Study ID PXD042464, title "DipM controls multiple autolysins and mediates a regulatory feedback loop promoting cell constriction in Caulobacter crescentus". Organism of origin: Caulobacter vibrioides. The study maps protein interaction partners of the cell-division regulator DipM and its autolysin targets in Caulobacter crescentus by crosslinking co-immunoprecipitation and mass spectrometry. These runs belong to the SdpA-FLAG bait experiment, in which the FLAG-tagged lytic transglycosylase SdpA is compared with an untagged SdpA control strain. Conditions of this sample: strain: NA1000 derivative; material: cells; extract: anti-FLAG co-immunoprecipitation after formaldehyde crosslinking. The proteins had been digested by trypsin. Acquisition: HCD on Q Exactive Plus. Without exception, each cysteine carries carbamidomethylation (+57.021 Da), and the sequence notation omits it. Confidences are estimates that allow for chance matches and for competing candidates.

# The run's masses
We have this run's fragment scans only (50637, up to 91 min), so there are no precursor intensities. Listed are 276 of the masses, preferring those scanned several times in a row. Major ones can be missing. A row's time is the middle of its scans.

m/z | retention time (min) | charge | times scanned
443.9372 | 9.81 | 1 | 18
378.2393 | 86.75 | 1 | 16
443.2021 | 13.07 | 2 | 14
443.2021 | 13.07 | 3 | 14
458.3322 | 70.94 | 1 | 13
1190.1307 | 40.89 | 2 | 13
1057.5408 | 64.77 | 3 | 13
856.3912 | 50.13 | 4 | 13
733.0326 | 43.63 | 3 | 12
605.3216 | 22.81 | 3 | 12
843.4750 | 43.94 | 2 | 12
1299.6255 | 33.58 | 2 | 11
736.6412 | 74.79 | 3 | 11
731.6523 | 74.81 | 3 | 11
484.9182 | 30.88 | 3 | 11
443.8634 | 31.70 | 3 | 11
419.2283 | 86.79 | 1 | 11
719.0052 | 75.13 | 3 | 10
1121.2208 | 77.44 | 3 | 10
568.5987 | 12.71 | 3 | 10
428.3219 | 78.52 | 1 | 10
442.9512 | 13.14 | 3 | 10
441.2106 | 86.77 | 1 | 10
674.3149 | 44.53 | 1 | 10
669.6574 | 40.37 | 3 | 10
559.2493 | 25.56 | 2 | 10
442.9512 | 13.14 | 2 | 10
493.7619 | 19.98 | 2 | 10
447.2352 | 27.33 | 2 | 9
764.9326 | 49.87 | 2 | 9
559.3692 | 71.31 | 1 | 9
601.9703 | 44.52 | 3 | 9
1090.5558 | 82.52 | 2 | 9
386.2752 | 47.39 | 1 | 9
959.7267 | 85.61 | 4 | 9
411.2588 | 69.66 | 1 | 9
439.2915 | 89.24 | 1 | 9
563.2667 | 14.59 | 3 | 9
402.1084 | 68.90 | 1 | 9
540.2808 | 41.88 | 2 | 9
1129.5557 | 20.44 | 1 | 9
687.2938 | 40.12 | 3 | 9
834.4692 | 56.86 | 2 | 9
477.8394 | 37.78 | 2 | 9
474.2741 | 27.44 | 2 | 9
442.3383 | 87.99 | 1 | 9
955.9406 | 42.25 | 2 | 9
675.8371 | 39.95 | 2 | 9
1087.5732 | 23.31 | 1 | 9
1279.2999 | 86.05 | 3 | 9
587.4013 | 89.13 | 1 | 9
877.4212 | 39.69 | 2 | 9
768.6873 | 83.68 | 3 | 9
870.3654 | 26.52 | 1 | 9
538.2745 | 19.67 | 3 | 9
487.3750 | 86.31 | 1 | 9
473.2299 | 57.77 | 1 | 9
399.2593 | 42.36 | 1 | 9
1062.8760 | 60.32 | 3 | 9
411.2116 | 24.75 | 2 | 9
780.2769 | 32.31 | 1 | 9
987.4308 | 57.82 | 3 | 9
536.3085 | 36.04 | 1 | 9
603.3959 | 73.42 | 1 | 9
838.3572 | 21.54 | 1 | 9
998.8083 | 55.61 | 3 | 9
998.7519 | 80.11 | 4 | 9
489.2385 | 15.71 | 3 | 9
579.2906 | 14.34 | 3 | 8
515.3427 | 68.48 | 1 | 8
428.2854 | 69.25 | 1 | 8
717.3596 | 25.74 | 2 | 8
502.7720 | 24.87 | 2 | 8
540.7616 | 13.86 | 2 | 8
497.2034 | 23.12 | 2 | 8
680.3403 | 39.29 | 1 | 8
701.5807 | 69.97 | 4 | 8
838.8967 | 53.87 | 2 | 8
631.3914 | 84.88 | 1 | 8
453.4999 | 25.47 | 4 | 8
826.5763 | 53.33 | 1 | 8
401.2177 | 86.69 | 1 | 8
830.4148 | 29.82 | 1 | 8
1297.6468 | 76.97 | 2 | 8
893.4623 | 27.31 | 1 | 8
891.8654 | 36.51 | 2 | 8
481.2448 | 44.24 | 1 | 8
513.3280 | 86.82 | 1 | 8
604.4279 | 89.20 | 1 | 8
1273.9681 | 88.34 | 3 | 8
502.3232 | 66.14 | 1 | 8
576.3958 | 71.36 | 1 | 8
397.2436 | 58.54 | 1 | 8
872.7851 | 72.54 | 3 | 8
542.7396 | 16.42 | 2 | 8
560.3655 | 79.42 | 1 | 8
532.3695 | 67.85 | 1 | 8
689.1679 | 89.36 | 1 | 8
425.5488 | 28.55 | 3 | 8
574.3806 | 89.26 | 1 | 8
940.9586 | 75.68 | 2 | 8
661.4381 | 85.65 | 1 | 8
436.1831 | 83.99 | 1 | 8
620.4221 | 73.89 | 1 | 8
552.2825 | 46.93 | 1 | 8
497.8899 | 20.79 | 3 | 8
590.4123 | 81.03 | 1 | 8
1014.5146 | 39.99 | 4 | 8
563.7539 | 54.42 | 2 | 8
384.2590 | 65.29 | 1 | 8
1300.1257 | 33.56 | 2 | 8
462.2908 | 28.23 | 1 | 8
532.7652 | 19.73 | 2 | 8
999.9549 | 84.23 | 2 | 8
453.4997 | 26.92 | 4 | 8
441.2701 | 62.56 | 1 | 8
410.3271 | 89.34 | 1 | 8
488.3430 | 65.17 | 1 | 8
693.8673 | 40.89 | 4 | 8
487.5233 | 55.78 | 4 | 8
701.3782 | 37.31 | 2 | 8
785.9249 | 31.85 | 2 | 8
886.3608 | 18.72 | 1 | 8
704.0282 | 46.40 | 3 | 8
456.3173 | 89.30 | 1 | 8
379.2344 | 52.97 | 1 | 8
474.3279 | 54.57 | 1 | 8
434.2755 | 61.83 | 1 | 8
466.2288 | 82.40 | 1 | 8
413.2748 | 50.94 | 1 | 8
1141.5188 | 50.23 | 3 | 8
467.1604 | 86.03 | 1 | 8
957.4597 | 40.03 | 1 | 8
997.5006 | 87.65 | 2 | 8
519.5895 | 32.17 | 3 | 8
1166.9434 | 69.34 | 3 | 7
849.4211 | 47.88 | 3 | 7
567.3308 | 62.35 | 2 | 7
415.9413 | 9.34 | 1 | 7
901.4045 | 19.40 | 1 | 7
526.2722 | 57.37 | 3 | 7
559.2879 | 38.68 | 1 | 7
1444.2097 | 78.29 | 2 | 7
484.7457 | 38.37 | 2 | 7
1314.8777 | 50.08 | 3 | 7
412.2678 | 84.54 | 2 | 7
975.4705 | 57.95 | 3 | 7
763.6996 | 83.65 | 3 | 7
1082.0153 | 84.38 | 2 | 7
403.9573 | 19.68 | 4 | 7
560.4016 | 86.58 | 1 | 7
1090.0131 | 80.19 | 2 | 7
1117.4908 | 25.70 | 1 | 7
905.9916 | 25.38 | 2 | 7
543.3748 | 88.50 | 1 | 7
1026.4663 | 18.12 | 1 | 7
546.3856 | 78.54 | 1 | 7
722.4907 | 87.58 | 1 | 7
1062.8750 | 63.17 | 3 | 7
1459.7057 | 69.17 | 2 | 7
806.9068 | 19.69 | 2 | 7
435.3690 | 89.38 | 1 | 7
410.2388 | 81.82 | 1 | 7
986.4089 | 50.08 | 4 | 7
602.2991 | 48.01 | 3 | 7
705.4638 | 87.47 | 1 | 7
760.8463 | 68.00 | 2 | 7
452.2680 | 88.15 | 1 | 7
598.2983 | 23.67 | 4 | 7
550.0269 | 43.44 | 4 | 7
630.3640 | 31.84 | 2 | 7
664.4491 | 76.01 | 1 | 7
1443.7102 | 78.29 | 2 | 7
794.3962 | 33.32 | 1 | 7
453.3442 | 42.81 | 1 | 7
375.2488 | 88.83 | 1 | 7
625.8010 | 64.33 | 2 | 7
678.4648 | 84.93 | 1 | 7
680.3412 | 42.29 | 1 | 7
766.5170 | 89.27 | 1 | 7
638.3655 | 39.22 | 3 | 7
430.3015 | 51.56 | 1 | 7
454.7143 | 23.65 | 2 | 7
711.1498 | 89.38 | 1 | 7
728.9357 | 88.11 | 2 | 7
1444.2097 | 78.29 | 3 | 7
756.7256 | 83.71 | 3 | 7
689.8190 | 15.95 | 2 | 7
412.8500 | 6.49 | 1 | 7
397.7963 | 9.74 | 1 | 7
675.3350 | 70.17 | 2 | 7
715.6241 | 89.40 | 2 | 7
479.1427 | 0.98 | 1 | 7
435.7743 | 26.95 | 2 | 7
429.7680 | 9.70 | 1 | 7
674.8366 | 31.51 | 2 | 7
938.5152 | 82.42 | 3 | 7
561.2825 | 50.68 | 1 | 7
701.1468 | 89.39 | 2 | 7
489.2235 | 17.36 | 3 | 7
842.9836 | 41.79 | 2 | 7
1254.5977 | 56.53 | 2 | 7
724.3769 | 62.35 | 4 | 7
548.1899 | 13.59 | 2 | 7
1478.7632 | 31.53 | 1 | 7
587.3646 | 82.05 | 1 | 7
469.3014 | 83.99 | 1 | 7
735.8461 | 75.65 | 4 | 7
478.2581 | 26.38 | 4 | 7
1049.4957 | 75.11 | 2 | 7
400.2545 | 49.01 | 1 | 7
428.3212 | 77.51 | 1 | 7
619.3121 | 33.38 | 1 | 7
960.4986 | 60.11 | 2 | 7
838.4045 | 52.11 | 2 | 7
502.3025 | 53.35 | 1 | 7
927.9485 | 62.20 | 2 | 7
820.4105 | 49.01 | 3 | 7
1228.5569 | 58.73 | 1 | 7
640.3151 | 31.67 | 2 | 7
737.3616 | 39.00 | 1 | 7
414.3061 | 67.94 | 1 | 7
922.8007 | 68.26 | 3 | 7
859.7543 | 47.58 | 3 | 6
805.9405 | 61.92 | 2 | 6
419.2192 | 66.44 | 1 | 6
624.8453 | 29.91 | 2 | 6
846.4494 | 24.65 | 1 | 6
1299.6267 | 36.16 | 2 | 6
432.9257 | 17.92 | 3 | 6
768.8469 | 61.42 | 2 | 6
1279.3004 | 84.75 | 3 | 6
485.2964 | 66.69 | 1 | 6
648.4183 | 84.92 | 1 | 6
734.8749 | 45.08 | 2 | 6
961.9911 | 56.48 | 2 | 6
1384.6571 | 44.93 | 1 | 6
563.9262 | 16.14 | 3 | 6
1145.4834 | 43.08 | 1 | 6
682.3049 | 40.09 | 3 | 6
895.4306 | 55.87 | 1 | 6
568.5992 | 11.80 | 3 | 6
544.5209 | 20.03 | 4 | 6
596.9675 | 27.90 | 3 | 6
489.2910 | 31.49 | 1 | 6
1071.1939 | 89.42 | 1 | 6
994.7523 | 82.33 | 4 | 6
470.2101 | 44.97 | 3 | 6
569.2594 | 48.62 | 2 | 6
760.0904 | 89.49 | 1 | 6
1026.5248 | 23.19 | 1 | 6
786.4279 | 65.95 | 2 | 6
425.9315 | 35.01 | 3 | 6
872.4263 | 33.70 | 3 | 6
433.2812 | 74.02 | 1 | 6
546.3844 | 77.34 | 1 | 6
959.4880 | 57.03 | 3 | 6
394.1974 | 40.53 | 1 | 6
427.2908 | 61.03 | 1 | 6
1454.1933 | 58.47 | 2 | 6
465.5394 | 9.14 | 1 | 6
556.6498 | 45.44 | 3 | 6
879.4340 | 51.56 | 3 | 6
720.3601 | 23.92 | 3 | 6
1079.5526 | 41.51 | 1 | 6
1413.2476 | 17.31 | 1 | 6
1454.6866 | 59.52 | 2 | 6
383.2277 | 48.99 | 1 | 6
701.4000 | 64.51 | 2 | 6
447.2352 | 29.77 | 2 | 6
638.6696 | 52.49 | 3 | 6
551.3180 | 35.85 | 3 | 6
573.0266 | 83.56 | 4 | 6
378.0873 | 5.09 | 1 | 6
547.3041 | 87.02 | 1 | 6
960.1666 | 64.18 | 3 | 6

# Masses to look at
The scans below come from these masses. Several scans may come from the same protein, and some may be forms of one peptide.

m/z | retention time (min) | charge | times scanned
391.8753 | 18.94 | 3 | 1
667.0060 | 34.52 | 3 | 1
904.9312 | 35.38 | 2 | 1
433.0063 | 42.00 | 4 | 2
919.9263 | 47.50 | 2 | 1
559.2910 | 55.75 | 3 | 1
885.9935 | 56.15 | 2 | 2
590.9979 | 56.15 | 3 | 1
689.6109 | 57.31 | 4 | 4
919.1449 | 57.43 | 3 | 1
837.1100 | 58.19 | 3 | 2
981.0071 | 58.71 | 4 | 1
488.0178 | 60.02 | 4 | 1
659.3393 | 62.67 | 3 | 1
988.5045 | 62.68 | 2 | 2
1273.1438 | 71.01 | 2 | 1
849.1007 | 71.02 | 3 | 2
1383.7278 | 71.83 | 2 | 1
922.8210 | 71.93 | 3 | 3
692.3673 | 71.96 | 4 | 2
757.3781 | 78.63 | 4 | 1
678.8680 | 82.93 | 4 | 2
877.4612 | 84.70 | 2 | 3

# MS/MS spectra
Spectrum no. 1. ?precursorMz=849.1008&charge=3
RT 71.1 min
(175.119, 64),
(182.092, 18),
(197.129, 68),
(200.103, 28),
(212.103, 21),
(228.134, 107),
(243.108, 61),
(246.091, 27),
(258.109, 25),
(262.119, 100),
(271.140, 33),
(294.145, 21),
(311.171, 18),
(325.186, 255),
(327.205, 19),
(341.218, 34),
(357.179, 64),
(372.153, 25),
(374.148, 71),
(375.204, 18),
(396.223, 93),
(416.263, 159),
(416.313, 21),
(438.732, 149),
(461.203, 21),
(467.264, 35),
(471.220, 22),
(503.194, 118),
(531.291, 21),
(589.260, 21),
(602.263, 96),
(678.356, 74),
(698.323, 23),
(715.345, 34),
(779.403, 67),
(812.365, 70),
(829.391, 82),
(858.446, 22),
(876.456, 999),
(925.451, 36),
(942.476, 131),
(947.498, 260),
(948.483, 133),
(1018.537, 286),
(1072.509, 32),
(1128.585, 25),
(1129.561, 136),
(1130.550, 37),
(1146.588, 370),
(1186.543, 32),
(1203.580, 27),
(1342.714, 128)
Peptide: MNQEVLNIFNPVQAAPTFDQIR
Est. probability: 0.99
Could also be: none
From: DNA-directed RNA polymerase subunit beta' (rpoC, Q9AAU1)
Identified fragments: y1+ = 175.119, int(PV) = 197.129, int(QA) = 200.103, int(NP) = 212.103, int(LN) = 228.134, int(NQ) = 243.108, b2+ = 246.091, int(QE) = 258.109, int(FN) = 262.119, int(QAA) = 271.140, int(NPV) = 311.171, int(PVQ) = 325.186, int(VLN) = 327.205, int(LNI) = 341.218, int(QEV) = 357.179, int(NQE) = 372.153, b3+ = 374.148, int(NIF) = 375.204, int(PVQA) = 396.223, y3+ = 416.263, y7++ = 438.732, int(PTFD) = 461.203, int(PVQAA) = 467.264, int(NQEV) = 471.220, b4+ = 503.194, y4+ = 531.291, int(PTFDQ) = 589.260, b5+ = 602.263, y5+ = 678.356, b6-NH3+ = 698.323, b6+ = 715.345, y6+ = 779.403, b7-NH3+ = 812.365, b7+ = 829.391, y7-H2O+ = 858.446, y7+ = 876.456, b8-NH3+ = 925.451, b8+ = 942.476, y8+ = 947.498, y9+ = 1018.537, b9-NH3+ = 1072.509, y10-H2O+ = 1128.585, y10-NH3+ = 1129.561, y10+ = 1146.588, b10-NH3+ = 1186.543, b10+ = 1203.580, y12+ = 1342.714

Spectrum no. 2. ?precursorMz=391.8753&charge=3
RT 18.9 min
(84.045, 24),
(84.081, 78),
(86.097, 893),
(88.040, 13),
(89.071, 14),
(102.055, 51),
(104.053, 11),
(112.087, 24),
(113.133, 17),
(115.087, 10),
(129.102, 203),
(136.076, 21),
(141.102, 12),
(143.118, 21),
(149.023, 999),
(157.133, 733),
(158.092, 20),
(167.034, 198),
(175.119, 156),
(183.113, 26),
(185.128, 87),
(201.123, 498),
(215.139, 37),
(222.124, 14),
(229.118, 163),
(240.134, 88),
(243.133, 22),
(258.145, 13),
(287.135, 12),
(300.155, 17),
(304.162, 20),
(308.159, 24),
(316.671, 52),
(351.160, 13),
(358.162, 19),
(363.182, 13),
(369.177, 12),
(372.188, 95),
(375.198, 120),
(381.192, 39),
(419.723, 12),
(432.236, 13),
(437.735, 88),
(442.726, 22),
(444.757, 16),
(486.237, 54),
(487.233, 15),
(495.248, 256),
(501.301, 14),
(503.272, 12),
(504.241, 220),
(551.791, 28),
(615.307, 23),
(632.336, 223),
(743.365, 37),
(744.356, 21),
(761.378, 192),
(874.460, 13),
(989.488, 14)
Peptide: AIDLEKEAER
Est. probability: 0.99
Could also be: none
From: DNA-directed RNA polymerase subunit beta' (rpoC, Q9AAU1)
Identified fragments: imm. E-H2O = 84.045, imm. K-NH3 = 84.081, imm. L/I = 86.097, imm. D = 88.040, imm. E = 102.055, imm. R-NH3 = 112.087, a2+ = 157.133, y1-NH3+ = 158.092, y1+ = 175.119, b2+ = 185.128, int(ID-CO) = 201.123, int(LE-CO) = 215.139, int(ID) = 229.118, int(EK-H2O) = 240.134, int(LE) = 243.133, int(EK) = 258.145, y2-NH3+ = 287.135, b3+ = 300.155, y2+ = 304.162, y5-NH3++ = 308.159, y5++ = 316.671, int(DLE) = 358.162, y6-H2O++ = 372.188, y3+ = 375.198, y6++ = 381.192, y7++ = 437.735, y8++ = 495.248, y4+ = 504.241, y9++ = 551.791, y5-NH3+ = 615.307, y5+ = 632.336, y6-H2O+ = 743.365, y6-NH3+ = 744.356, y6+ = 761.378, y7+ = 874.460, y8+ = 989.488

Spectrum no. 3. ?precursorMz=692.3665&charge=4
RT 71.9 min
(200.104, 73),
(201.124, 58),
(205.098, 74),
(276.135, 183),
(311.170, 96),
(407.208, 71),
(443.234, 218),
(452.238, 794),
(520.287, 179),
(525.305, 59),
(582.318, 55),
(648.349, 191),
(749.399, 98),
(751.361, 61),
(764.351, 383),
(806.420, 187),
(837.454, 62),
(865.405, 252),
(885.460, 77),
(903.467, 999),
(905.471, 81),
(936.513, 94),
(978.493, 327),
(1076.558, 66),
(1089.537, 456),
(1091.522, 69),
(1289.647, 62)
Peptide: GTPVNIGEAVGVIAAQSIGEPGTQLTMR
Est. probability: 0.90
Could also be: none
From: DNA-directed RNA polymerase subunit beta' (rpoC, Q9AAU1)
Identified fragments: int(AQ) = 200.104, int(SI) = 201.124, int(PVN) = 311.170, y3+ = 407.208, y8-H2O++ = 443.234, y8++ = 452.238, y4+ = 520.287, b6+ = 582.318, y5+ = 648.349, y6+ = 749.399, b8-NH3+ = 751.361, y7+ = 806.420, y8-H2O+ = 885.460, y8+ = 903.467, b11-NH3+ = 978.493, b12-H2O+ = 1076.558, y10+ = 1089.537, y12+ = 1289.647

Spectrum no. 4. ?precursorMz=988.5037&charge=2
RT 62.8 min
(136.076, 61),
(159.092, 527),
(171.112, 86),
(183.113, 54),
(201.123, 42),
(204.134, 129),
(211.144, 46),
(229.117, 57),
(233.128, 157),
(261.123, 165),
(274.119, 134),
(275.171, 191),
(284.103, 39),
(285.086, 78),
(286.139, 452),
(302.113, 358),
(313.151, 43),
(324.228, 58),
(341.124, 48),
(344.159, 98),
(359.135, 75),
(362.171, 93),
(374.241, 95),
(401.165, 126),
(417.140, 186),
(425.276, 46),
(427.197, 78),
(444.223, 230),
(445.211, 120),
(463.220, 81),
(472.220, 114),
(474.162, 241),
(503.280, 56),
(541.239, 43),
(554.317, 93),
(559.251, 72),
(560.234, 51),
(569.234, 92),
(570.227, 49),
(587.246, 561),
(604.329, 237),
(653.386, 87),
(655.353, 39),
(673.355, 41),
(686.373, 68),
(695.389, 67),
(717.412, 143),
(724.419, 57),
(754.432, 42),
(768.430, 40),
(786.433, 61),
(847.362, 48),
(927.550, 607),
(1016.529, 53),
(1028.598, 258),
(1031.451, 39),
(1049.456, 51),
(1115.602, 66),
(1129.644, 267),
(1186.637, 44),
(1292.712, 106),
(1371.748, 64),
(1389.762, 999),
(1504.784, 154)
Peptide: LGDWDPYTTPIITEVAGK
Est. probability: 0.99
Could also be: none
From: DNA-directed RNA polymerase subunit beta' (rpoC, Q9AAU1)
Identified fragments: imm. Y = 136.076, imm. W = 159.092, b2+ = 171.112, int(EV-CO) = 201.123, y2+ = 204.134, int(PI) = 211.144, int(EV) = 229.117, int(PY-CO) = 233.128, int(PY) = 261.123, int(DW-CO) = 274.119, y3+ = 275.171, b3+ = 286.139, int(DW) = 302.113, int(PII) = 324.228, int(PYT-H2O) = 344.159, int(GDW) = 359.135, int(PYT) = 362.171, y4+ = 374.241, int(DWD) = 417.140, int(TPII) = 425.276, a4+ = 444.223, int(PYTT) = 463.220, b4+ = 472.220, int(GDWD) = 474.162, y5+ = 503.280, int(PIITE) = 554.317, a5+ = 559.251, b5-H2O+ = 569.234, b5+ = 587.246, y6+ = 604.329, int(PIITEV) = 653.386, int(PYTTPI) = 673.355, y13-H2O++ = 686.373, y13++ = 695.389, y7+ = 717.412, b7+ = 847.362, y9+ = 927.550, y10+ = 1028.598, b9-H2O+ = 1031.451, b9+ = 1049.456, y11+ = 1129.644, y12+ = 1292.712, y13-H2O+ = 1371.748, y13+ = 1389.762, y14+ = 1504.784

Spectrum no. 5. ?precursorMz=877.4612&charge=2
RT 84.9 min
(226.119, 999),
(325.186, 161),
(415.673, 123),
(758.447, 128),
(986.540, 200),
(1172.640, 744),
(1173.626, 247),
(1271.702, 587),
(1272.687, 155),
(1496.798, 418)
Peptide: EQPQVWDILEEVIR
Est. probability: 0.90
Could also be: none
From: DNA-directed RNA polymerase subunit beta' (rpoC, Q9AAU1)
Identified fragments: int(QP) = 226.119, int(PQV) = 325.186, y6+ = 758.447, y8+ = 986.540, y9+ = 1172.640, y10+ = 1271.702, y12+ = 1496.798

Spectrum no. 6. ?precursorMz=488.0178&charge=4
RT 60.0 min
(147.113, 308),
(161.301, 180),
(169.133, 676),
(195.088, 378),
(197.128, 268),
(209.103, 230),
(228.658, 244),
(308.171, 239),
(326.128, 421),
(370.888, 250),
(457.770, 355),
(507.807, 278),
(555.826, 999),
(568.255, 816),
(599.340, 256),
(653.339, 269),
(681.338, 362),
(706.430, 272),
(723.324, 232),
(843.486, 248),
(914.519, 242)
Peptide: MGHIELASPVAHIWFLK
Est. probability: 0.99
Could also be: none
From: DNA-directed RNA polymerase subunit beta' (rpoC, Q9AAU1)
Identified fragments: y1+ = 147.113, int(PV-CO) = 169.133, int(GH) = 195.088, int(PV) = 197.128, int(AH) = 209.103, int(GHI) = 308.171, b3+ = 326.128, y9+++ = 370.888, y7++ = 457.770, y9++ = 555.826, b5+ = 568.255, y10++ = 599.340, a6+ = 653.339, b6+ = 681.338, y5+ = 706.430, y6+ = 843.486, y7+ = 914.519

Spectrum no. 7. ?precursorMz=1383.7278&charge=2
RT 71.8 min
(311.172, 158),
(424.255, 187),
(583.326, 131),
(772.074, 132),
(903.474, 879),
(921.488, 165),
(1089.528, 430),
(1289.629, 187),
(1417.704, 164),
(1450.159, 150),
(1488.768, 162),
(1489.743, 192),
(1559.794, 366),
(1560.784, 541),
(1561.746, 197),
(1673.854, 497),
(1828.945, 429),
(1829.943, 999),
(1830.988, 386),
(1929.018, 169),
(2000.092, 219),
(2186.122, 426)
The same neutral mass as scan 3, at another charge and at about the same time. The peaks in common include scan 3's y8+, y10+ and y12+.
Peptide: GTPVNIGEAVGVIAAQSIGEPGTQLTMR
Est. probability: 0.90
Could also be: none
From: DNA-directed RNA polymerase subunit beta' (rpoC, Q9AAU1)
Identified fragments: int(PVN) = 311.172, int(PVNI) = 424.255, y8+ = 903.474, y10+ = 1089.528, y12+ = 1289.629, y13+ = 1417.704, y14+ = 1488.768, y15+ = 1559.794, y18+ = 1828.945

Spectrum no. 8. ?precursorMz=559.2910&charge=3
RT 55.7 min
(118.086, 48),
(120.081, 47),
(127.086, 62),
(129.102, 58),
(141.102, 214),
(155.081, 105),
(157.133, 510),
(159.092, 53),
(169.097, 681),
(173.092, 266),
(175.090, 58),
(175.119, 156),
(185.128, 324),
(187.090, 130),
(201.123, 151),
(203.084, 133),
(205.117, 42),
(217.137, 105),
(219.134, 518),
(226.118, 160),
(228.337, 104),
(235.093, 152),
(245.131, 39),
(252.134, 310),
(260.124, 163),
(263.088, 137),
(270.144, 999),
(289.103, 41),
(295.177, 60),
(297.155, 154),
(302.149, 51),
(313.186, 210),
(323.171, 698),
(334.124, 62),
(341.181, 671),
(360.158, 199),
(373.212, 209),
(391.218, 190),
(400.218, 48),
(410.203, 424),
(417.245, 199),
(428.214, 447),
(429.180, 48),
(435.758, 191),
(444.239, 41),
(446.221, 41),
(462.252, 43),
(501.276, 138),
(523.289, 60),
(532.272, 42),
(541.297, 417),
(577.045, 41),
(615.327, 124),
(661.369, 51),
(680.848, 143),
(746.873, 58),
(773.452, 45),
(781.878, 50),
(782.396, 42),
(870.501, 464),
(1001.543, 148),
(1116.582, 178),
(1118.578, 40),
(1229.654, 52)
Peptide: IAMMLDMPLKDIER
Est. probability: 0.99
Could also be: none
From: DNA-directed RNA polymerase subunit beta' (rpoC, Q9AAU1)
Identified fragments: a2+ = 157.133, y1+ = 175.119, b2+ = 185.128, int(AMM) = 334.124, int(MLD) = 360.158, y3-NH3+ = 400.218, y3+ = 417.245, y7++ = 435.758, y8++ = 501.276, y4+ = 532.272, y10++ = 615.327, y11++ = 680.848, y6+ = 773.452, y7+ = 870.501, y8+ = 1001.543, y10+ = 1229.654

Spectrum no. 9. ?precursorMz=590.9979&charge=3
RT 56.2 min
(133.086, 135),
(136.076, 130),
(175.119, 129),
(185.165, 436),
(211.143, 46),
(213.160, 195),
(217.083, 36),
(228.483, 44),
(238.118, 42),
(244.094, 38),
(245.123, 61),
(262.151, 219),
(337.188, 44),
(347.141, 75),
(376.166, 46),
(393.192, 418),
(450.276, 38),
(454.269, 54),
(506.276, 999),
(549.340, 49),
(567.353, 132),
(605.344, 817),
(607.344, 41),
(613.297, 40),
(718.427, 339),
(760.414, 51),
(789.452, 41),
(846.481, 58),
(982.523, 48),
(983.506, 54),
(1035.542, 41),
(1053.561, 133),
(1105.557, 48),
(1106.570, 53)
Peptide: VIGPTVVGSDGALVIMSR
Est. probability: 0.99
Could also be: none
From: DNA-directed RNA polymerase subunit beta' (rpoC, Q9AAU1)
Identified fragments: y1+ = 175.119, a2+ = 185.165, b2+ = 213.160, int(DGA) = 244.094, y2-NH3+ = 245.123, y2+ = 262.151, y3-NH3+ = 376.166, y3+ = 393.192, b5-H2O+ = 450.276, int(PTVVG) = 454.269, y4+ = 506.276, b6-H2O+ = 549.340, b6+ = 567.353, y5+ = 605.344, y6+ = 718.427, y8+ = 846.481, b11+ = 982.523, b12-H2O+ = 1035.542, b12+ = 1053.561, y11+ = 1105.557

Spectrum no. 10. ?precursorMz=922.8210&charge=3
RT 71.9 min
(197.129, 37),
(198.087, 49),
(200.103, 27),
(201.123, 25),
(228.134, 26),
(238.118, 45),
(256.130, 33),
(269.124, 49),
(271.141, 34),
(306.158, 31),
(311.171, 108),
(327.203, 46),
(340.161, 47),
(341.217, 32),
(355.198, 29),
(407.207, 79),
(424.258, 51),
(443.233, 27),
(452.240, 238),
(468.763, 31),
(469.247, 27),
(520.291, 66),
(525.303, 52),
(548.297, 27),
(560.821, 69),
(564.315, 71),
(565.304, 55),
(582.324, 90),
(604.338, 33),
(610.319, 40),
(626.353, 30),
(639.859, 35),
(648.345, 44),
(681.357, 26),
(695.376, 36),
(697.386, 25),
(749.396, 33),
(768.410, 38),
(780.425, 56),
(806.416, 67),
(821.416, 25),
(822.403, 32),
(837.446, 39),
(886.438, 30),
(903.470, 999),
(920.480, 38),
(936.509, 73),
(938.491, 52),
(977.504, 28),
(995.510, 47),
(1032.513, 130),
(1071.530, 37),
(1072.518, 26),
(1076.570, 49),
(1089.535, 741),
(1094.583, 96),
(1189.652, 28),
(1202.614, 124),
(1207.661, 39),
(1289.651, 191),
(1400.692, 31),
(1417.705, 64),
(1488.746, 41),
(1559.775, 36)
The same neutral mass as scan 7, at another charge and at about the same time. Shared peaks include scan 7's y8+, y10+, y12+, y13+, y14+ and y15+.
Peptide: GTPVNIGEAVGVIAAQSIGEPGTQLTMR
Est. probability: 0.99
Could also be: none
From: DNA-directed RNA polymerase subunit beta' (rpoC, Q9AAU1)
Identified fragments: int(PV) = 197.129, int(AQ) = 200.103, int(SI) = 201.123, a3+ = 228.134, b3-H2O+ = 238.118, b3+ = 256.130, int(AAQ) = 271.141, y2+ = 306.158, int(PVN) = 311.171, a4+ = 327.203, int(GVIA) = 341.217, b4+ = 355.198, y3+ = 407.207, int(PVNI) = 424.258, y8-H2O++ = 443.233, y8++ = 452.240, y4+ = 520.291, b6-H2O+ = 564.315, b6-NH3+ = 565.304, b6+ = 582.324, int(PVNIGE) = 610.319, y5+ = 648.345, y6+ = 749.396, y7+ = 806.416, b9-H2O+ = 821.416, b9-NH3+ = 822.403, y8-NH3+ = 886.438, y8+ = 903.470, b10-H2O+ = 920.480, b10+ = 938.491, b11-H2O+ = 977.504, b11+ = 995.510, y9+ = 1032.513, y10-H2O+ = 1071.530, y10-NH3+ = 1072.518, b12-H2O+ = 1076.570, y10+ = 1089.535, b12+ = 1094.583, b13-H2O+ = 1189.652, y11+ = 1202.614, b13+ = 1207.661, y12+ = 1289.651, y13-NH3+ = 1400.692, y13+ = 1417.705, y14+ = 1488.746, y15+ = 1559.775

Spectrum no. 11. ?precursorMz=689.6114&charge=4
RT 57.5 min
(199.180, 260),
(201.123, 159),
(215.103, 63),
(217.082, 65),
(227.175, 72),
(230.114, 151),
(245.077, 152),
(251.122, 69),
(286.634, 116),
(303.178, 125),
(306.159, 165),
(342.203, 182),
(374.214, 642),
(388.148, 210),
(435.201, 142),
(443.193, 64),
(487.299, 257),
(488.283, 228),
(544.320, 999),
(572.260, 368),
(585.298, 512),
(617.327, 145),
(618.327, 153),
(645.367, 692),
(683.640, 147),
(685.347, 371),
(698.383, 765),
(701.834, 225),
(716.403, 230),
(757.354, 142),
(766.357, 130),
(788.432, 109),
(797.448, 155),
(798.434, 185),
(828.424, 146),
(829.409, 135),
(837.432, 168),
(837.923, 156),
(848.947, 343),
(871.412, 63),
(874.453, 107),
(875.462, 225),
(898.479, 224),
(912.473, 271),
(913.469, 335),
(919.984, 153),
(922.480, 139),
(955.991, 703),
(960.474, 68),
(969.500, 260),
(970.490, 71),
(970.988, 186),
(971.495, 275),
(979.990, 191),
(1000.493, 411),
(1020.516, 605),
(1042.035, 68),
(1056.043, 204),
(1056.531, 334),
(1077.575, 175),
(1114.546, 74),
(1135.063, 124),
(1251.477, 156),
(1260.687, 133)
Peptide: IRAEDLVDGLSIREEVDEATGIAQR
Est. probability: 0.99
Could also be: none
From: DNA-directed RNA polymerase subunit beta' (rpoC, Q9AAU1)
Identified fragments: int(LS) = 201.123, int(VD) = 215.103, int(ED-CO) = 217.082, int(ATG) = 230.114, int(ED) = 245.077, y2+ = 303.178, y3+ = 374.214, y4+ = 487.299, y5+ = 544.320, b5+ = 585.298, y6+ = 645.367, prec-NH3++++ = 685.347, b6+ = 698.383, y7+ = 716.403, b7+ = 797.448, y8-NH3+ = 828.424, y23+++ = 829.409, y15++ = 837.432, b15++ = 848.947, b16++ = 898.479, b8+ = 912.473, y17-H2O++ = 913.469, y17++ = 922.480, b17++ = 955.991, y9+ = 960.474, b9+ = 969.500, y18-H2O++ = 970.988, y18-H2O++ iso1 = 971.495, y18++ = 979.990, b18++ = 1020.516, b19++ = 1056.043, b21++ = 1135.063

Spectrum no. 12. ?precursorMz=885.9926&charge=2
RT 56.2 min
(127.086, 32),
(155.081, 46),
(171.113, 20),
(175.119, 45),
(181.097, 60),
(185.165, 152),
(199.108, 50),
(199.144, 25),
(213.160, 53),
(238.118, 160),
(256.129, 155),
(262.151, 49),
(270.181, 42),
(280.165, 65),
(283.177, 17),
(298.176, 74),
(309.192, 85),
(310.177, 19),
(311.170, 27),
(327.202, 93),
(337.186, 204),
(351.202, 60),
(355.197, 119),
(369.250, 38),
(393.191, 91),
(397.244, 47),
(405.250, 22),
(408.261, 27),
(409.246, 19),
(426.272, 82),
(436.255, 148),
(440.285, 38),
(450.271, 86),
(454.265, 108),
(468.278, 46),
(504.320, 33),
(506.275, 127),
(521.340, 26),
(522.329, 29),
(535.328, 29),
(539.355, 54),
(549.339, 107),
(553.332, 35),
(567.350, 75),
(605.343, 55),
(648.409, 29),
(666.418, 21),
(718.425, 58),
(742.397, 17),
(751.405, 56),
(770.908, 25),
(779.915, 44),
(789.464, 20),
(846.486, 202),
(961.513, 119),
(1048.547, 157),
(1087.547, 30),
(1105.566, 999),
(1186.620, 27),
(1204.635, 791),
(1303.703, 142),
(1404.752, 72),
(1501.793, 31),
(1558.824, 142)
The same neutral mass as scan 9, in a different charge state and at about the same time. Recurring here: scan 9's y1+, y2+, y3+, y4+, y5+, y6+, y8+ and y11+.
Peptide: VIGPTVVGSDGALVIMSR
Est. probability: 0.99
Could also be: none
From: DNA-directed RNA polymerase subunit beta' (rpoC, Q9AAU1)
Identified fragments: int(GP-CO) = 127.086, int(GP) = 155.081, int(IG) = 171.113, y1+ = 175.119, int(PT-H2O) = 181.097, a2+ = 185.165, int(PT) = 199.108, int(VV) = 199.144, b2+ = 213.160, int(GPT-H2O) = 238.118, int(GPT) = 256.129, y2+ = 262.151, b3+ = 270.181, int(PTV-H2O) = 280.165, int(PTV) = 298.176, int(GPTV) = 355.197, y3+ = 393.191, int(PTVV) = 397.244, a5+ = 440.285, b5-H2O+ = 450.271, int(PTVVG) = 454.265, b5+ = 468.278, y4+ = 506.275, a6+ = 539.355, b6-H2O+ = 549.339, b6+ = 567.350, y5+ = 605.343, b7-H2O+ = 648.409, b7+ = 666.418, y6+ = 718.425, y15-H2O++ = 742.397, y15++ = 751.405, y16-H2O++ = 770.908, y16++ = 779.915, y7+ = 789.464, y8+ = 846.486, y9+ = 961.513, y10+ = 1048.547, y11-H2O+ = 1087.547, y11+ = 1105.566, y12-H2O+ = 1186.620, y12+ = 1204.635, y13+ = 1303.703, y14+ = 1404.752, y15+ = 1501.793, y16+ = 1558.824

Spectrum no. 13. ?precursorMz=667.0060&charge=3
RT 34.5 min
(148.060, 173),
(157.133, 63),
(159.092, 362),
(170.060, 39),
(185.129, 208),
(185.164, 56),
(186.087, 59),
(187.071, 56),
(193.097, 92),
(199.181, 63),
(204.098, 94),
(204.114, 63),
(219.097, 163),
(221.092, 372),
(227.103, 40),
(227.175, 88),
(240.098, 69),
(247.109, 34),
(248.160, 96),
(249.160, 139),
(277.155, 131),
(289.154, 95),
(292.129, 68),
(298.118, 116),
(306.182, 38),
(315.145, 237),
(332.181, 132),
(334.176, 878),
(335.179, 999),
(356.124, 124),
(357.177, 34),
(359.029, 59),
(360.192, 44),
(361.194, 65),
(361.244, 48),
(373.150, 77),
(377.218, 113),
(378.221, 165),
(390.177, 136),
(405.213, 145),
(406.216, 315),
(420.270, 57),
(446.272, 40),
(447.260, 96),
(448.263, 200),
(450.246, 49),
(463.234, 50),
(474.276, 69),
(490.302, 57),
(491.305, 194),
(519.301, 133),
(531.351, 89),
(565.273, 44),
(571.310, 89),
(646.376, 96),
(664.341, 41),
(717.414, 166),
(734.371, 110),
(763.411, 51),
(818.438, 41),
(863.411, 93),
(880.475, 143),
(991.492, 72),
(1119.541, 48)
Peptide: KLAEEYEQQYADGLITK
Est. probability: 0.90
Could also be: none
From: DNA-directed RNA polymerase subunit beta' (rpoC, Q9AAU1)
Identified fragments: y2+ = 248.160, b5-H2O++ = 277.155, y3+ = 361.244, y5+ = 531.351, b5+ = 571.310, y6+ = 646.376, y7+ = 717.414, b6+ = 734.371, b7+ = 863.411, y8+ = 880.475, b9+ = 1119.541

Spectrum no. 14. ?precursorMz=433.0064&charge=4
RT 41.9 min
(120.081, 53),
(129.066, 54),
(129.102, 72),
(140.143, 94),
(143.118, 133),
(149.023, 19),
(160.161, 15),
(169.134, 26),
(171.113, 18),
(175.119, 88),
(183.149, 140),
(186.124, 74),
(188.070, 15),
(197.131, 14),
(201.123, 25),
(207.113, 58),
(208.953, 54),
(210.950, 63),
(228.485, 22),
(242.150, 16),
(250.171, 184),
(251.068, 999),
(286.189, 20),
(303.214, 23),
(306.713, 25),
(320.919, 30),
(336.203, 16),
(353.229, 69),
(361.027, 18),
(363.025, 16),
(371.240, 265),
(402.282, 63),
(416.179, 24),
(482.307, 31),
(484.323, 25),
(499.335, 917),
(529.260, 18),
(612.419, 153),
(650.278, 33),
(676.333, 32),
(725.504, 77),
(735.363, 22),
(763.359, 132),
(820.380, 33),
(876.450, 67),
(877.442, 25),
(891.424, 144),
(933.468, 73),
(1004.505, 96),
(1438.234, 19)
Peptide: AGISFGKDDIIIPVRK
Est. probability: 0.99
Could also be: none
From: DNA-directed RNA polymerase subunit beta' (rpoC, Q9AAU1)
Identified fragments: imm. F = 120.081, b2+ = 129.066, y1-H2O+ = 129.102, b3+ = 242.150, y4++ = 250.171, y2-NH3+ = 286.189, y2+ = 303.214, y5++ = 306.713, int(PVR) = 353.229, y3+ = 402.282, int(GKDD) = 416.179, y4-NH3+ = 482.307, y4+ = 499.335, y5+ = 612.419, y6+ = 725.504, b9+ = 891.424, b10+ = 1004.505

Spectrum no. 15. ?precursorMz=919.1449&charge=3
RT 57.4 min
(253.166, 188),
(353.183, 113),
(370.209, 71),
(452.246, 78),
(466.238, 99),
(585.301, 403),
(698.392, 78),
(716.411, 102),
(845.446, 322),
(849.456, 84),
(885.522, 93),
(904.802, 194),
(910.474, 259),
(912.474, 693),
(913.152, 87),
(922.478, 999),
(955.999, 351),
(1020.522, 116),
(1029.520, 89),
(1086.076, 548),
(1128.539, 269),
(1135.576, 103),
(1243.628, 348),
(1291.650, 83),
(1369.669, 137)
Same neutral mass as scan 11, at another charge and at about the same time. Recurring here: scan 11's b5+, b6+, b8+, b17++, b18++, y7+ and y17++.
Peptide: IRAEDLVDGLSIREEVDEATGIAQR
Est. probability: 0.90
Could also be: none
From: DNA-directed RNA polymerase subunit beta' (rpoC, Q9AAU1)
Identified fragments: b2-NH3+ = 253.166, int(GIAQ) = 370.209, b5+ = 585.301, b6+ = 698.392, y7+ = 716.411, y8+ = 845.446, b8+ = 912.474, prec-H2O+++ = 913.152, y17++ = 922.478, b17++ = 955.999, b18++ = 1020.522, y19++ = 1029.520, y20++ = 1086.076, y23++ = 1243.628

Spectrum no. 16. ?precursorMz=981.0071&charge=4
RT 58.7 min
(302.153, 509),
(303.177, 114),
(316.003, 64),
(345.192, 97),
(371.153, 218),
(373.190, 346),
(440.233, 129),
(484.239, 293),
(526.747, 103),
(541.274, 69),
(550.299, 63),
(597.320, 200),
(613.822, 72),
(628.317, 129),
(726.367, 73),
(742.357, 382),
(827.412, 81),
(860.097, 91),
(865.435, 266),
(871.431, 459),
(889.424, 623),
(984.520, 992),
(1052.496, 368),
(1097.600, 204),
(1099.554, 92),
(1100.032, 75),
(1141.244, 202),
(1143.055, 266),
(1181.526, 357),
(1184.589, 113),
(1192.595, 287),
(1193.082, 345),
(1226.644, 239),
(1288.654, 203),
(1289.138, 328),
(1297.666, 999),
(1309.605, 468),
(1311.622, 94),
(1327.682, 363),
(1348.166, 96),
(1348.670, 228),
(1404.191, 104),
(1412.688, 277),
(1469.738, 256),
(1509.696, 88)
Peptide: GLMAKPSGEIIETPIVSNFKEGLTVQEYFNSTHGAR
Est. probability: 0.90
Could also be: none
From: DNA-directed RNA polymerase subunit beta' (rpoC, Q9AAU1)
Identified fragments: b3+ = 302.153, y3+ = 303.177, a4+ = 345.192, int(PSGE) = 371.153, b4+ = 373.190, y4+ = 440.233, int(PSGEI) = 484.239, y9++ = 526.747, y5+ = 541.274, int(PSGEII) = 597.320, b12++ = 613.822, y6+ = 628.317, y7+ = 742.357, y23+++ = 865.435, b9+ = 871.431, y8+ = 889.424, b10+ = 984.520, y9+ = 1052.496, b11+ = 1097.600, y19++ = 1099.554, y20++ = 1143.055, y10+ = 1181.526, y21++ = 1192.595, b12+ = 1226.644, y35+++ = 1288.654, y23-NH3++ = 1289.138, y23++ = 1297.666, y11+ = 1309.605, b13+ = 1327.682, y24++ = 1348.166, y24++ iso1 = 1348.670, y25-NH3++ = 1404.191, y25++ = 1412.688, y13+ = 1509.696

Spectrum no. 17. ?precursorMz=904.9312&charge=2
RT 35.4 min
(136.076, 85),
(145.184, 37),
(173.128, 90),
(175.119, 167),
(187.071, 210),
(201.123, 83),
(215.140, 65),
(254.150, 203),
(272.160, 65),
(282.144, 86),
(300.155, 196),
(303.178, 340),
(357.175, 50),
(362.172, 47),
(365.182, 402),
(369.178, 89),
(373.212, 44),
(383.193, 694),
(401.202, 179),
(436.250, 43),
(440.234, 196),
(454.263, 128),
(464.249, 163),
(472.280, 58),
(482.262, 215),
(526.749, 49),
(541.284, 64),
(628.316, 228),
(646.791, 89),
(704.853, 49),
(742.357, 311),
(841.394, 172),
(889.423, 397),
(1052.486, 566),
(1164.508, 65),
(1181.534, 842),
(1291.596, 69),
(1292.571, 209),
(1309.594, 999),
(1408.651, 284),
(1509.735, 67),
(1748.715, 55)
Relative to scan 16, this peptide measures about 2112.15 Da lighter. Recurring here: that scan's y4+, y5+, y6+, y7+, y8+, y9+, y9++ and y11+.
Peptide: EGLTVQEYFNSTHGAR
Est. probability: 0.99
Could also be: none
From: DNA-directed RNA polymerase subunit beta' (rpoC, Q9AAU1)
Identified fragments: imm. Y = 136.076, int(TV-CO) = 173.128, y1+ = 175.119, b2+ = 187.071, int(TV) = 201.123, int(LT) = 215.140, a3+ = 272.160, b3-H2O+ = 282.144, b3+ = 300.155, y3+ = 303.178, int(VQE) = 357.175, b4-H2O+ = 383.193, b4+ = 401.202, y4+ = 440.234, b5-H2O+ = 482.262, y9++ = 526.749, y5+ = 541.284, y6+ = 628.316, y11-NH3++ = 646.791, y7+ = 742.357, y8+ = 889.423, y9+ = 1052.486, b10-NH3+ = 1164.508, b10+ = 1181.534, y11-H2O+ = 1291.596, y11-NH3+ = 1292.571, y11+ = 1309.594, y12+ = 1408.651

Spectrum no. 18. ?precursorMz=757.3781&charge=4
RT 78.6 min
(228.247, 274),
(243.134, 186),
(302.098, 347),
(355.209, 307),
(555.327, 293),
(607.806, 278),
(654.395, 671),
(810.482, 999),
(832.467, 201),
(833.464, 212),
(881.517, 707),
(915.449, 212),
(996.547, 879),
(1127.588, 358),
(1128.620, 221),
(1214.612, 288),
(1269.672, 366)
Peptide: DGEPGEGKIFADLGEIEAAMDAGVVSLHAK
Est. probability: 0.90
Could also be: none
From: DNA-directed RNA polymerase subunit beta' (rpoC, Q9AAU1)
Identified fragments: int(EI) = 243.134, b3+ = 302.098, y3+ = 355.209, y5+ = 555.327, y6+ = 654.395, y8+ = 810.482, y9+ = 881.517, y10+ = 996.547, y11+ = 1127.588, y13+ = 1269.672

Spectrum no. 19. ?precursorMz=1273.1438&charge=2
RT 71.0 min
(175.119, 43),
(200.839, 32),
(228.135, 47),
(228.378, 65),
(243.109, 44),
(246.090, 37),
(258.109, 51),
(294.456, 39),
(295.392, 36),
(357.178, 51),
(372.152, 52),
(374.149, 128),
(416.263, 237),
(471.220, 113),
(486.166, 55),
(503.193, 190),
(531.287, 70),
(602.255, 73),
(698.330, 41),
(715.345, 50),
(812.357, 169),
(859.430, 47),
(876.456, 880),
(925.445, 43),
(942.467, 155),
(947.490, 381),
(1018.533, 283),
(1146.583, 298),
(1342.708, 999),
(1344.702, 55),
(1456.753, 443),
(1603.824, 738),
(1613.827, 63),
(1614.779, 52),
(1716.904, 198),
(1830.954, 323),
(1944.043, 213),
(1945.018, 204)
The same neutral mass as scan 1, at another charge and at about the same time. Shared peaks include scan 1's y1+, y3+, y4+, y7+, y8+, y9+, y10+ and y12+.
Peptide: MNQEVLNIFNPVQAAPTFDQIR
Est. probability: 0.99
Could also be: none
From: DNA-directed RNA polymerase subunit beta' (rpoC, Q9AAU1)
Identified fragments: y1+ = 175.119, int(LN) = 228.135, int(NQ) = 243.109, b2+ = 246.090, int(QE) = 258.109, int(QEV) = 357.178, int(NQE) = 372.152, b3+ = 374.149, y3+ = 416.263, int(NQEV) = 471.220, b4-NH3+ = 486.166, b4+ = 503.193, y4+ = 531.287, b5+ = 602.255, b6+ = 715.345, b7-NH3+ = 812.357, y7-NH3+ = 859.430, y7+ = 876.456, b8-NH3+ = 925.445, b8+ = 942.467, y8+ = 947.490, y9+ = 1018.533, y10+ = 1146.583, y12+ = 1342.708, y13+ = 1456.753, y14+ = 1603.824, y15+ = 1716.904, y16+ = 1830.954, y17+ = 1944.043

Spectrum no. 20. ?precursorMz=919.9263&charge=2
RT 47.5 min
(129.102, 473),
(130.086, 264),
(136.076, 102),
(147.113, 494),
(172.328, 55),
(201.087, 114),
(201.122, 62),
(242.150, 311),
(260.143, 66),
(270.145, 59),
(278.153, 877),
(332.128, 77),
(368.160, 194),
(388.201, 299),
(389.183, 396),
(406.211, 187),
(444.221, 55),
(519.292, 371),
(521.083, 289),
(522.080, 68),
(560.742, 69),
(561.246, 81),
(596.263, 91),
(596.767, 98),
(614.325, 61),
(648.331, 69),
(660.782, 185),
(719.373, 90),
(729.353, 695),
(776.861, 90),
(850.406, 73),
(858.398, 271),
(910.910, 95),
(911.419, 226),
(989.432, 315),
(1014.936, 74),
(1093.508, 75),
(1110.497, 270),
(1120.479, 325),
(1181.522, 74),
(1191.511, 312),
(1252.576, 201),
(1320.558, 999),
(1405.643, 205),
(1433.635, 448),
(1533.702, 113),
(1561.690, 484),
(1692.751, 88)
Peptide: ATDRVADEMMAELQMK
Est. probability: 0.99
Could also be: none
From: DNA-directed RNA polymerase subunit beta' (rpoC, Q9AAU1)
Identified fragments: y1-H2O+ = 129.102, y1-NH3+ = 130.086, y1+ = 147.113, int(AE) = 201.087, int(LQ) = 242.150, y2-H2O+ = 260.143, y2+ = 278.153, int(MAE) = 332.128, y3-H2O+ = 388.201, y3-NH3+ = 389.183, y3+ = 406.211, b4+ = 444.221, y4+ = 519.292, b10++ = 560.742, b10++ iso1 = 561.246, b11++ = 596.263, b11++ iso1 = 596.767, b6+ = 614.325, y5+ = 648.331, b12++ = 660.782, y6+ = 719.373, b7+ = 729.353, y7+ = 850.406, b8+ = 858.398, prec-H2O++ = 910.910, prec-NH3++ = 911.419, b9+ = 989.432, y9+ = 1110.497, b10+ = 1120.479, b11+ = 1191.511, b12+ = 1320.558, a13+ = 1405.643, b13+ = 1433.635, y13-H2O+ = 1533.702, b14+ = 1561.690, b15+ = 1692.751

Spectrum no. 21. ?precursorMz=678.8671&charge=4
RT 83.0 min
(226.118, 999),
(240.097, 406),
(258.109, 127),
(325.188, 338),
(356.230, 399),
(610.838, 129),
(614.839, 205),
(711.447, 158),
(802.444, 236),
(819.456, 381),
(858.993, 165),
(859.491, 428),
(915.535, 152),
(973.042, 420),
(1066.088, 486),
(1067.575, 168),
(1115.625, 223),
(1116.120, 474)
Peptide: EQPQVWDILEEVIREHPVLLNR
Est. probability: 0.90
Could also be: none
From: DNA-directed RNA polymerase subunit beta' (rpoC, Q9AAU1)
Identified fragments: int(QP) = 226.118, b2-H2O+ = 240.097, b2+ = 258.109, int(PQV) = 325.188, y6++ = 356.230, y6+ = 711.447, y13++ = 802.444, y14++ = 858.993, y15++ = 915.535, y16++ = 973.042, y17++ = 1066.088, y18++ = 1115.625, y18++ iso1 = 1116.120

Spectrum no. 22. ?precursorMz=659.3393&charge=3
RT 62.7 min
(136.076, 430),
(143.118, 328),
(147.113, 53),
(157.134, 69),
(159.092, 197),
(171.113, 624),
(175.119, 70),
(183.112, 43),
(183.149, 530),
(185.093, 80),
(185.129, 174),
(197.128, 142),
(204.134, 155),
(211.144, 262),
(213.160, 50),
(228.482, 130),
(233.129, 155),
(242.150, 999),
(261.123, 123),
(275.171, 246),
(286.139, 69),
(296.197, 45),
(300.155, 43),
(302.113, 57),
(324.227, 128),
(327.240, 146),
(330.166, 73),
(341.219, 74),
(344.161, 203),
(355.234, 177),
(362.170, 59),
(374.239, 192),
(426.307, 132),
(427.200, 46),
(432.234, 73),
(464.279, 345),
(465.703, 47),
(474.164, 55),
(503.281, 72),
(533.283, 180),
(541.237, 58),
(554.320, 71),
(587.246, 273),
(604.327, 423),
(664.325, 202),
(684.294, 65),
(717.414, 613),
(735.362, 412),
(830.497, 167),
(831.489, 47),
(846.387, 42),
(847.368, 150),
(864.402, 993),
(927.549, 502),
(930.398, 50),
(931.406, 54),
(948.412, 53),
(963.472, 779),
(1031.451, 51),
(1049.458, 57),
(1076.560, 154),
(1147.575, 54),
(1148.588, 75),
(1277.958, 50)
The same neutral mass as scan 4, in a different charge state and at about the same time. The peaks in common include that scan's b9+, y2+, y3+, y4+, y5+, y6+, y7+ and y9+.
Peptide: LGDWDPYTTPIITEVAGK
Est. probability: 0.99
Could also be: none
From: DNA-directed RNA polymerase subunit beta' (rpoC, Q9AAU1)
Identified fragments: imm. Y = 136.076, a2+ = 143.118, y1+ = 147.113, imm. W = 159.092, b2+ = 171.113, int(PI-CO) = 183.149, y2+ = 204.134, int(PI) = 211.144, int(PY-CO) = 233.129, int(PY) = 261.123, y3+ = 275.171, b3+ = 286.139, int(TTP) = 300.155, int(DW) = 302.113, int(PII) = 324.227, int(TEV) = 330.166, int(PYT-H2O) = 344.161, int(PYT) = 362.170, y4+ = 374.239, y9++ = 464.279, int(GDWD) = 474.164, y5+ = 503.281, int(PIITE) = 554.320, b5+ = 587.246, y6+ = 604.327, b6+ = 684.294, y7+ = 717.414, y8+ = 830.497, b7+ = 847.368, y9+ = 927.549, b8-H2O+ = 930.398, b8-H2O+ iso1 = 931.406, b8+ = 948.412, b9-H2O+ = 1031.451, b9+ = 1049.458
Probably mixed in: GLALVEAMTWAR (2+, m/z 659.35): y1+ = 175.119, b3+ = 242.150, b4+ = 355.234, y3+ = 432.234, y4+ = 533.283, y5+ = 664.325, y6+ = 735.362, y7+ = 864.402, y8+ = 963.472, y9+ = 1076.560

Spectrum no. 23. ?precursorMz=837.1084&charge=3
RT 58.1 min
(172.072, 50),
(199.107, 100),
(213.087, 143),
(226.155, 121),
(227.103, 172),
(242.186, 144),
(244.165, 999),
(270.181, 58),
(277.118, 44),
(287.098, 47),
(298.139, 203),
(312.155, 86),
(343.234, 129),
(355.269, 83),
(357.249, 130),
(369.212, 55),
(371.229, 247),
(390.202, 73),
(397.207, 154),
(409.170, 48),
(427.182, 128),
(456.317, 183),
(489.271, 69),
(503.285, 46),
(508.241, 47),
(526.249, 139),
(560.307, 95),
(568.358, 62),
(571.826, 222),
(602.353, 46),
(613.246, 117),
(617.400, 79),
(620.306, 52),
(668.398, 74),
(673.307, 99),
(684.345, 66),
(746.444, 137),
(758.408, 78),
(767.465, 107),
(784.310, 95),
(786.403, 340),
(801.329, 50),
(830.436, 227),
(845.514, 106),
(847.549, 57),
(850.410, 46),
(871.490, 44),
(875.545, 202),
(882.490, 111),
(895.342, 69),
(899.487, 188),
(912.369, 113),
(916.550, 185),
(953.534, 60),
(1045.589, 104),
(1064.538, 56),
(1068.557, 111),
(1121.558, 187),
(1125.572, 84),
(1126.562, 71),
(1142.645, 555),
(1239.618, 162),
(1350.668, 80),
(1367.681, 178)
Peptide: IKITPDVDADGNQPEAVEFLIPK
Est. probability: 0.99
Could also be: none
From: DNA-directed RNA polymerase subunit beta' (rpoC, Q9AAU1)
Identified fragments: int(GN) = 172.072, int(TP) = 199.107, int(PD) = 213.087, y2-H2O+ = 226.155, int(PE) = 227.103, b2+ = 242.186, y2+ = 244.165, int(EF) = 277.118, int(DGN) = 287.098, int(PEA) = 298.139, int(PDV) = 312.155, int(KIT) = 343.234, b3+ = 355.269, y3+ = 357.249, int(EFL) = 390.202, int(PEAV) = 397.207, int(PDVD) = 427.182, b4+ = 456.317, int(VEFL) = 489.271, int(EFLI) = 503.285, int(PEAVE) = 526.249, y10++ = 571.826, int(PDVDAD) = 613.246, y5+ = 617.400, b6+ = 668.398, b13++ = 684.345, y6+ = 746.444, b7+ = 767.465, y7+ = 845.514, b8+ = 882.490, y8+ = 916.550, b9+ = 953.534, y9+ = 1045.589, b10+ = 1068.557, b11+ = 1125.572, y10+ = 1142.645, b12+ = 1239.618, b13+ = 1367.681
Probably mixed in: ARLNLPPLPTTTIGSFPQTTEVR (3+, m/z 837.13): b5+ = 568.358, y7+ = 830.436, b8+ = 875.545, y9+ = 1064.538, y10+ = 1121.558

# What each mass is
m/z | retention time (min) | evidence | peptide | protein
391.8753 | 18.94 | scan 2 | AIDLEKEAER | rpoC
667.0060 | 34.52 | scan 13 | KLAEEYEQQYADGLITK | rpoC
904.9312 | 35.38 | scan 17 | EGLTVQEYFNSTHGAR | rpoC
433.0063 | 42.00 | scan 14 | AGISFGKDDIIIPVRK | rpoC
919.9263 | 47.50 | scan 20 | ATDRVADEMMAELQMK | rpoC
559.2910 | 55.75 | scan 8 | IAMMLDMPLKDIER | rpoC
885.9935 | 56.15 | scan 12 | VIGPTVVGSDGALVIMSR | rpoC
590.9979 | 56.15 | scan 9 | VIGPTVVGSDGALVIMSR | rpoC
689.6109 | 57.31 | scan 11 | IRAEDLVDGLSIREEVDEATGIAQR | rpoC
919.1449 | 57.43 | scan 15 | IRAEDLVDGLSIREEVDEATGIAQR | rpoC
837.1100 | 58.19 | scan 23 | IKITPDVDADGNQPEAVEFLIPK | rpoC
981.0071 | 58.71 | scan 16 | GLMAKPSGEIIETPIVSNFKEGLTVQEYFNSTHGAR | rpoC
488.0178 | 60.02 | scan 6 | MGHIELASPVAHIWFLK | rpoC
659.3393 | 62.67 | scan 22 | LGDWDPYTTPIITEVAGK | rpoC
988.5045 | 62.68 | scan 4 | LGDWDPYTTPIITEVAGK | rpoC
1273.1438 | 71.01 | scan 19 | MNQEVLNIFNPVQAAPTFDQIR | rpoC
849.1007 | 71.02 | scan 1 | MNQEVLNIFNPVQAAPTFDQIR | rpoC
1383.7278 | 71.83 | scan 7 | GTPVNIGEAVGVIAAQSIGEPGTQLTMR | rpoC
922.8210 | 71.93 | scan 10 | GTPVNIGEAVGVIAAQSIGEPGTQLTMR | rpoC
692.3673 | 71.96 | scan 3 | GTPVNIGEAVGVIAAQSIGEPGTQLTMR | rpoC
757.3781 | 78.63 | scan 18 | DGEPGEGKIFADLGEIEAAMDAGVVSLHAK | rpoC
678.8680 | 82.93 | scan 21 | EQPQVWDILEEVIREHPVLLNR | rpoC
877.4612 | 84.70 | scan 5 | EQPQVWDILEEVIR | rpoC

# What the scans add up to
- Scans 1, 2, 3, 4, 5, 6, 7, 8, 9, 10, 11, 12, 13, 14, 15, 16, 17, 18, 19, 20, 21, 22 and 23: 17 peptides of DNA-directed RNA polymerase subunit beta' (rpoC, Q9AAU1). These scans cover residues 1-22, 103-119, 125-138, 193-202, 406-427, 520-549, 635-650, 659-675, 689-704, 741-776, 902-929, 955-972, 1010-1052 and 1166-1188 of its 1396 residues.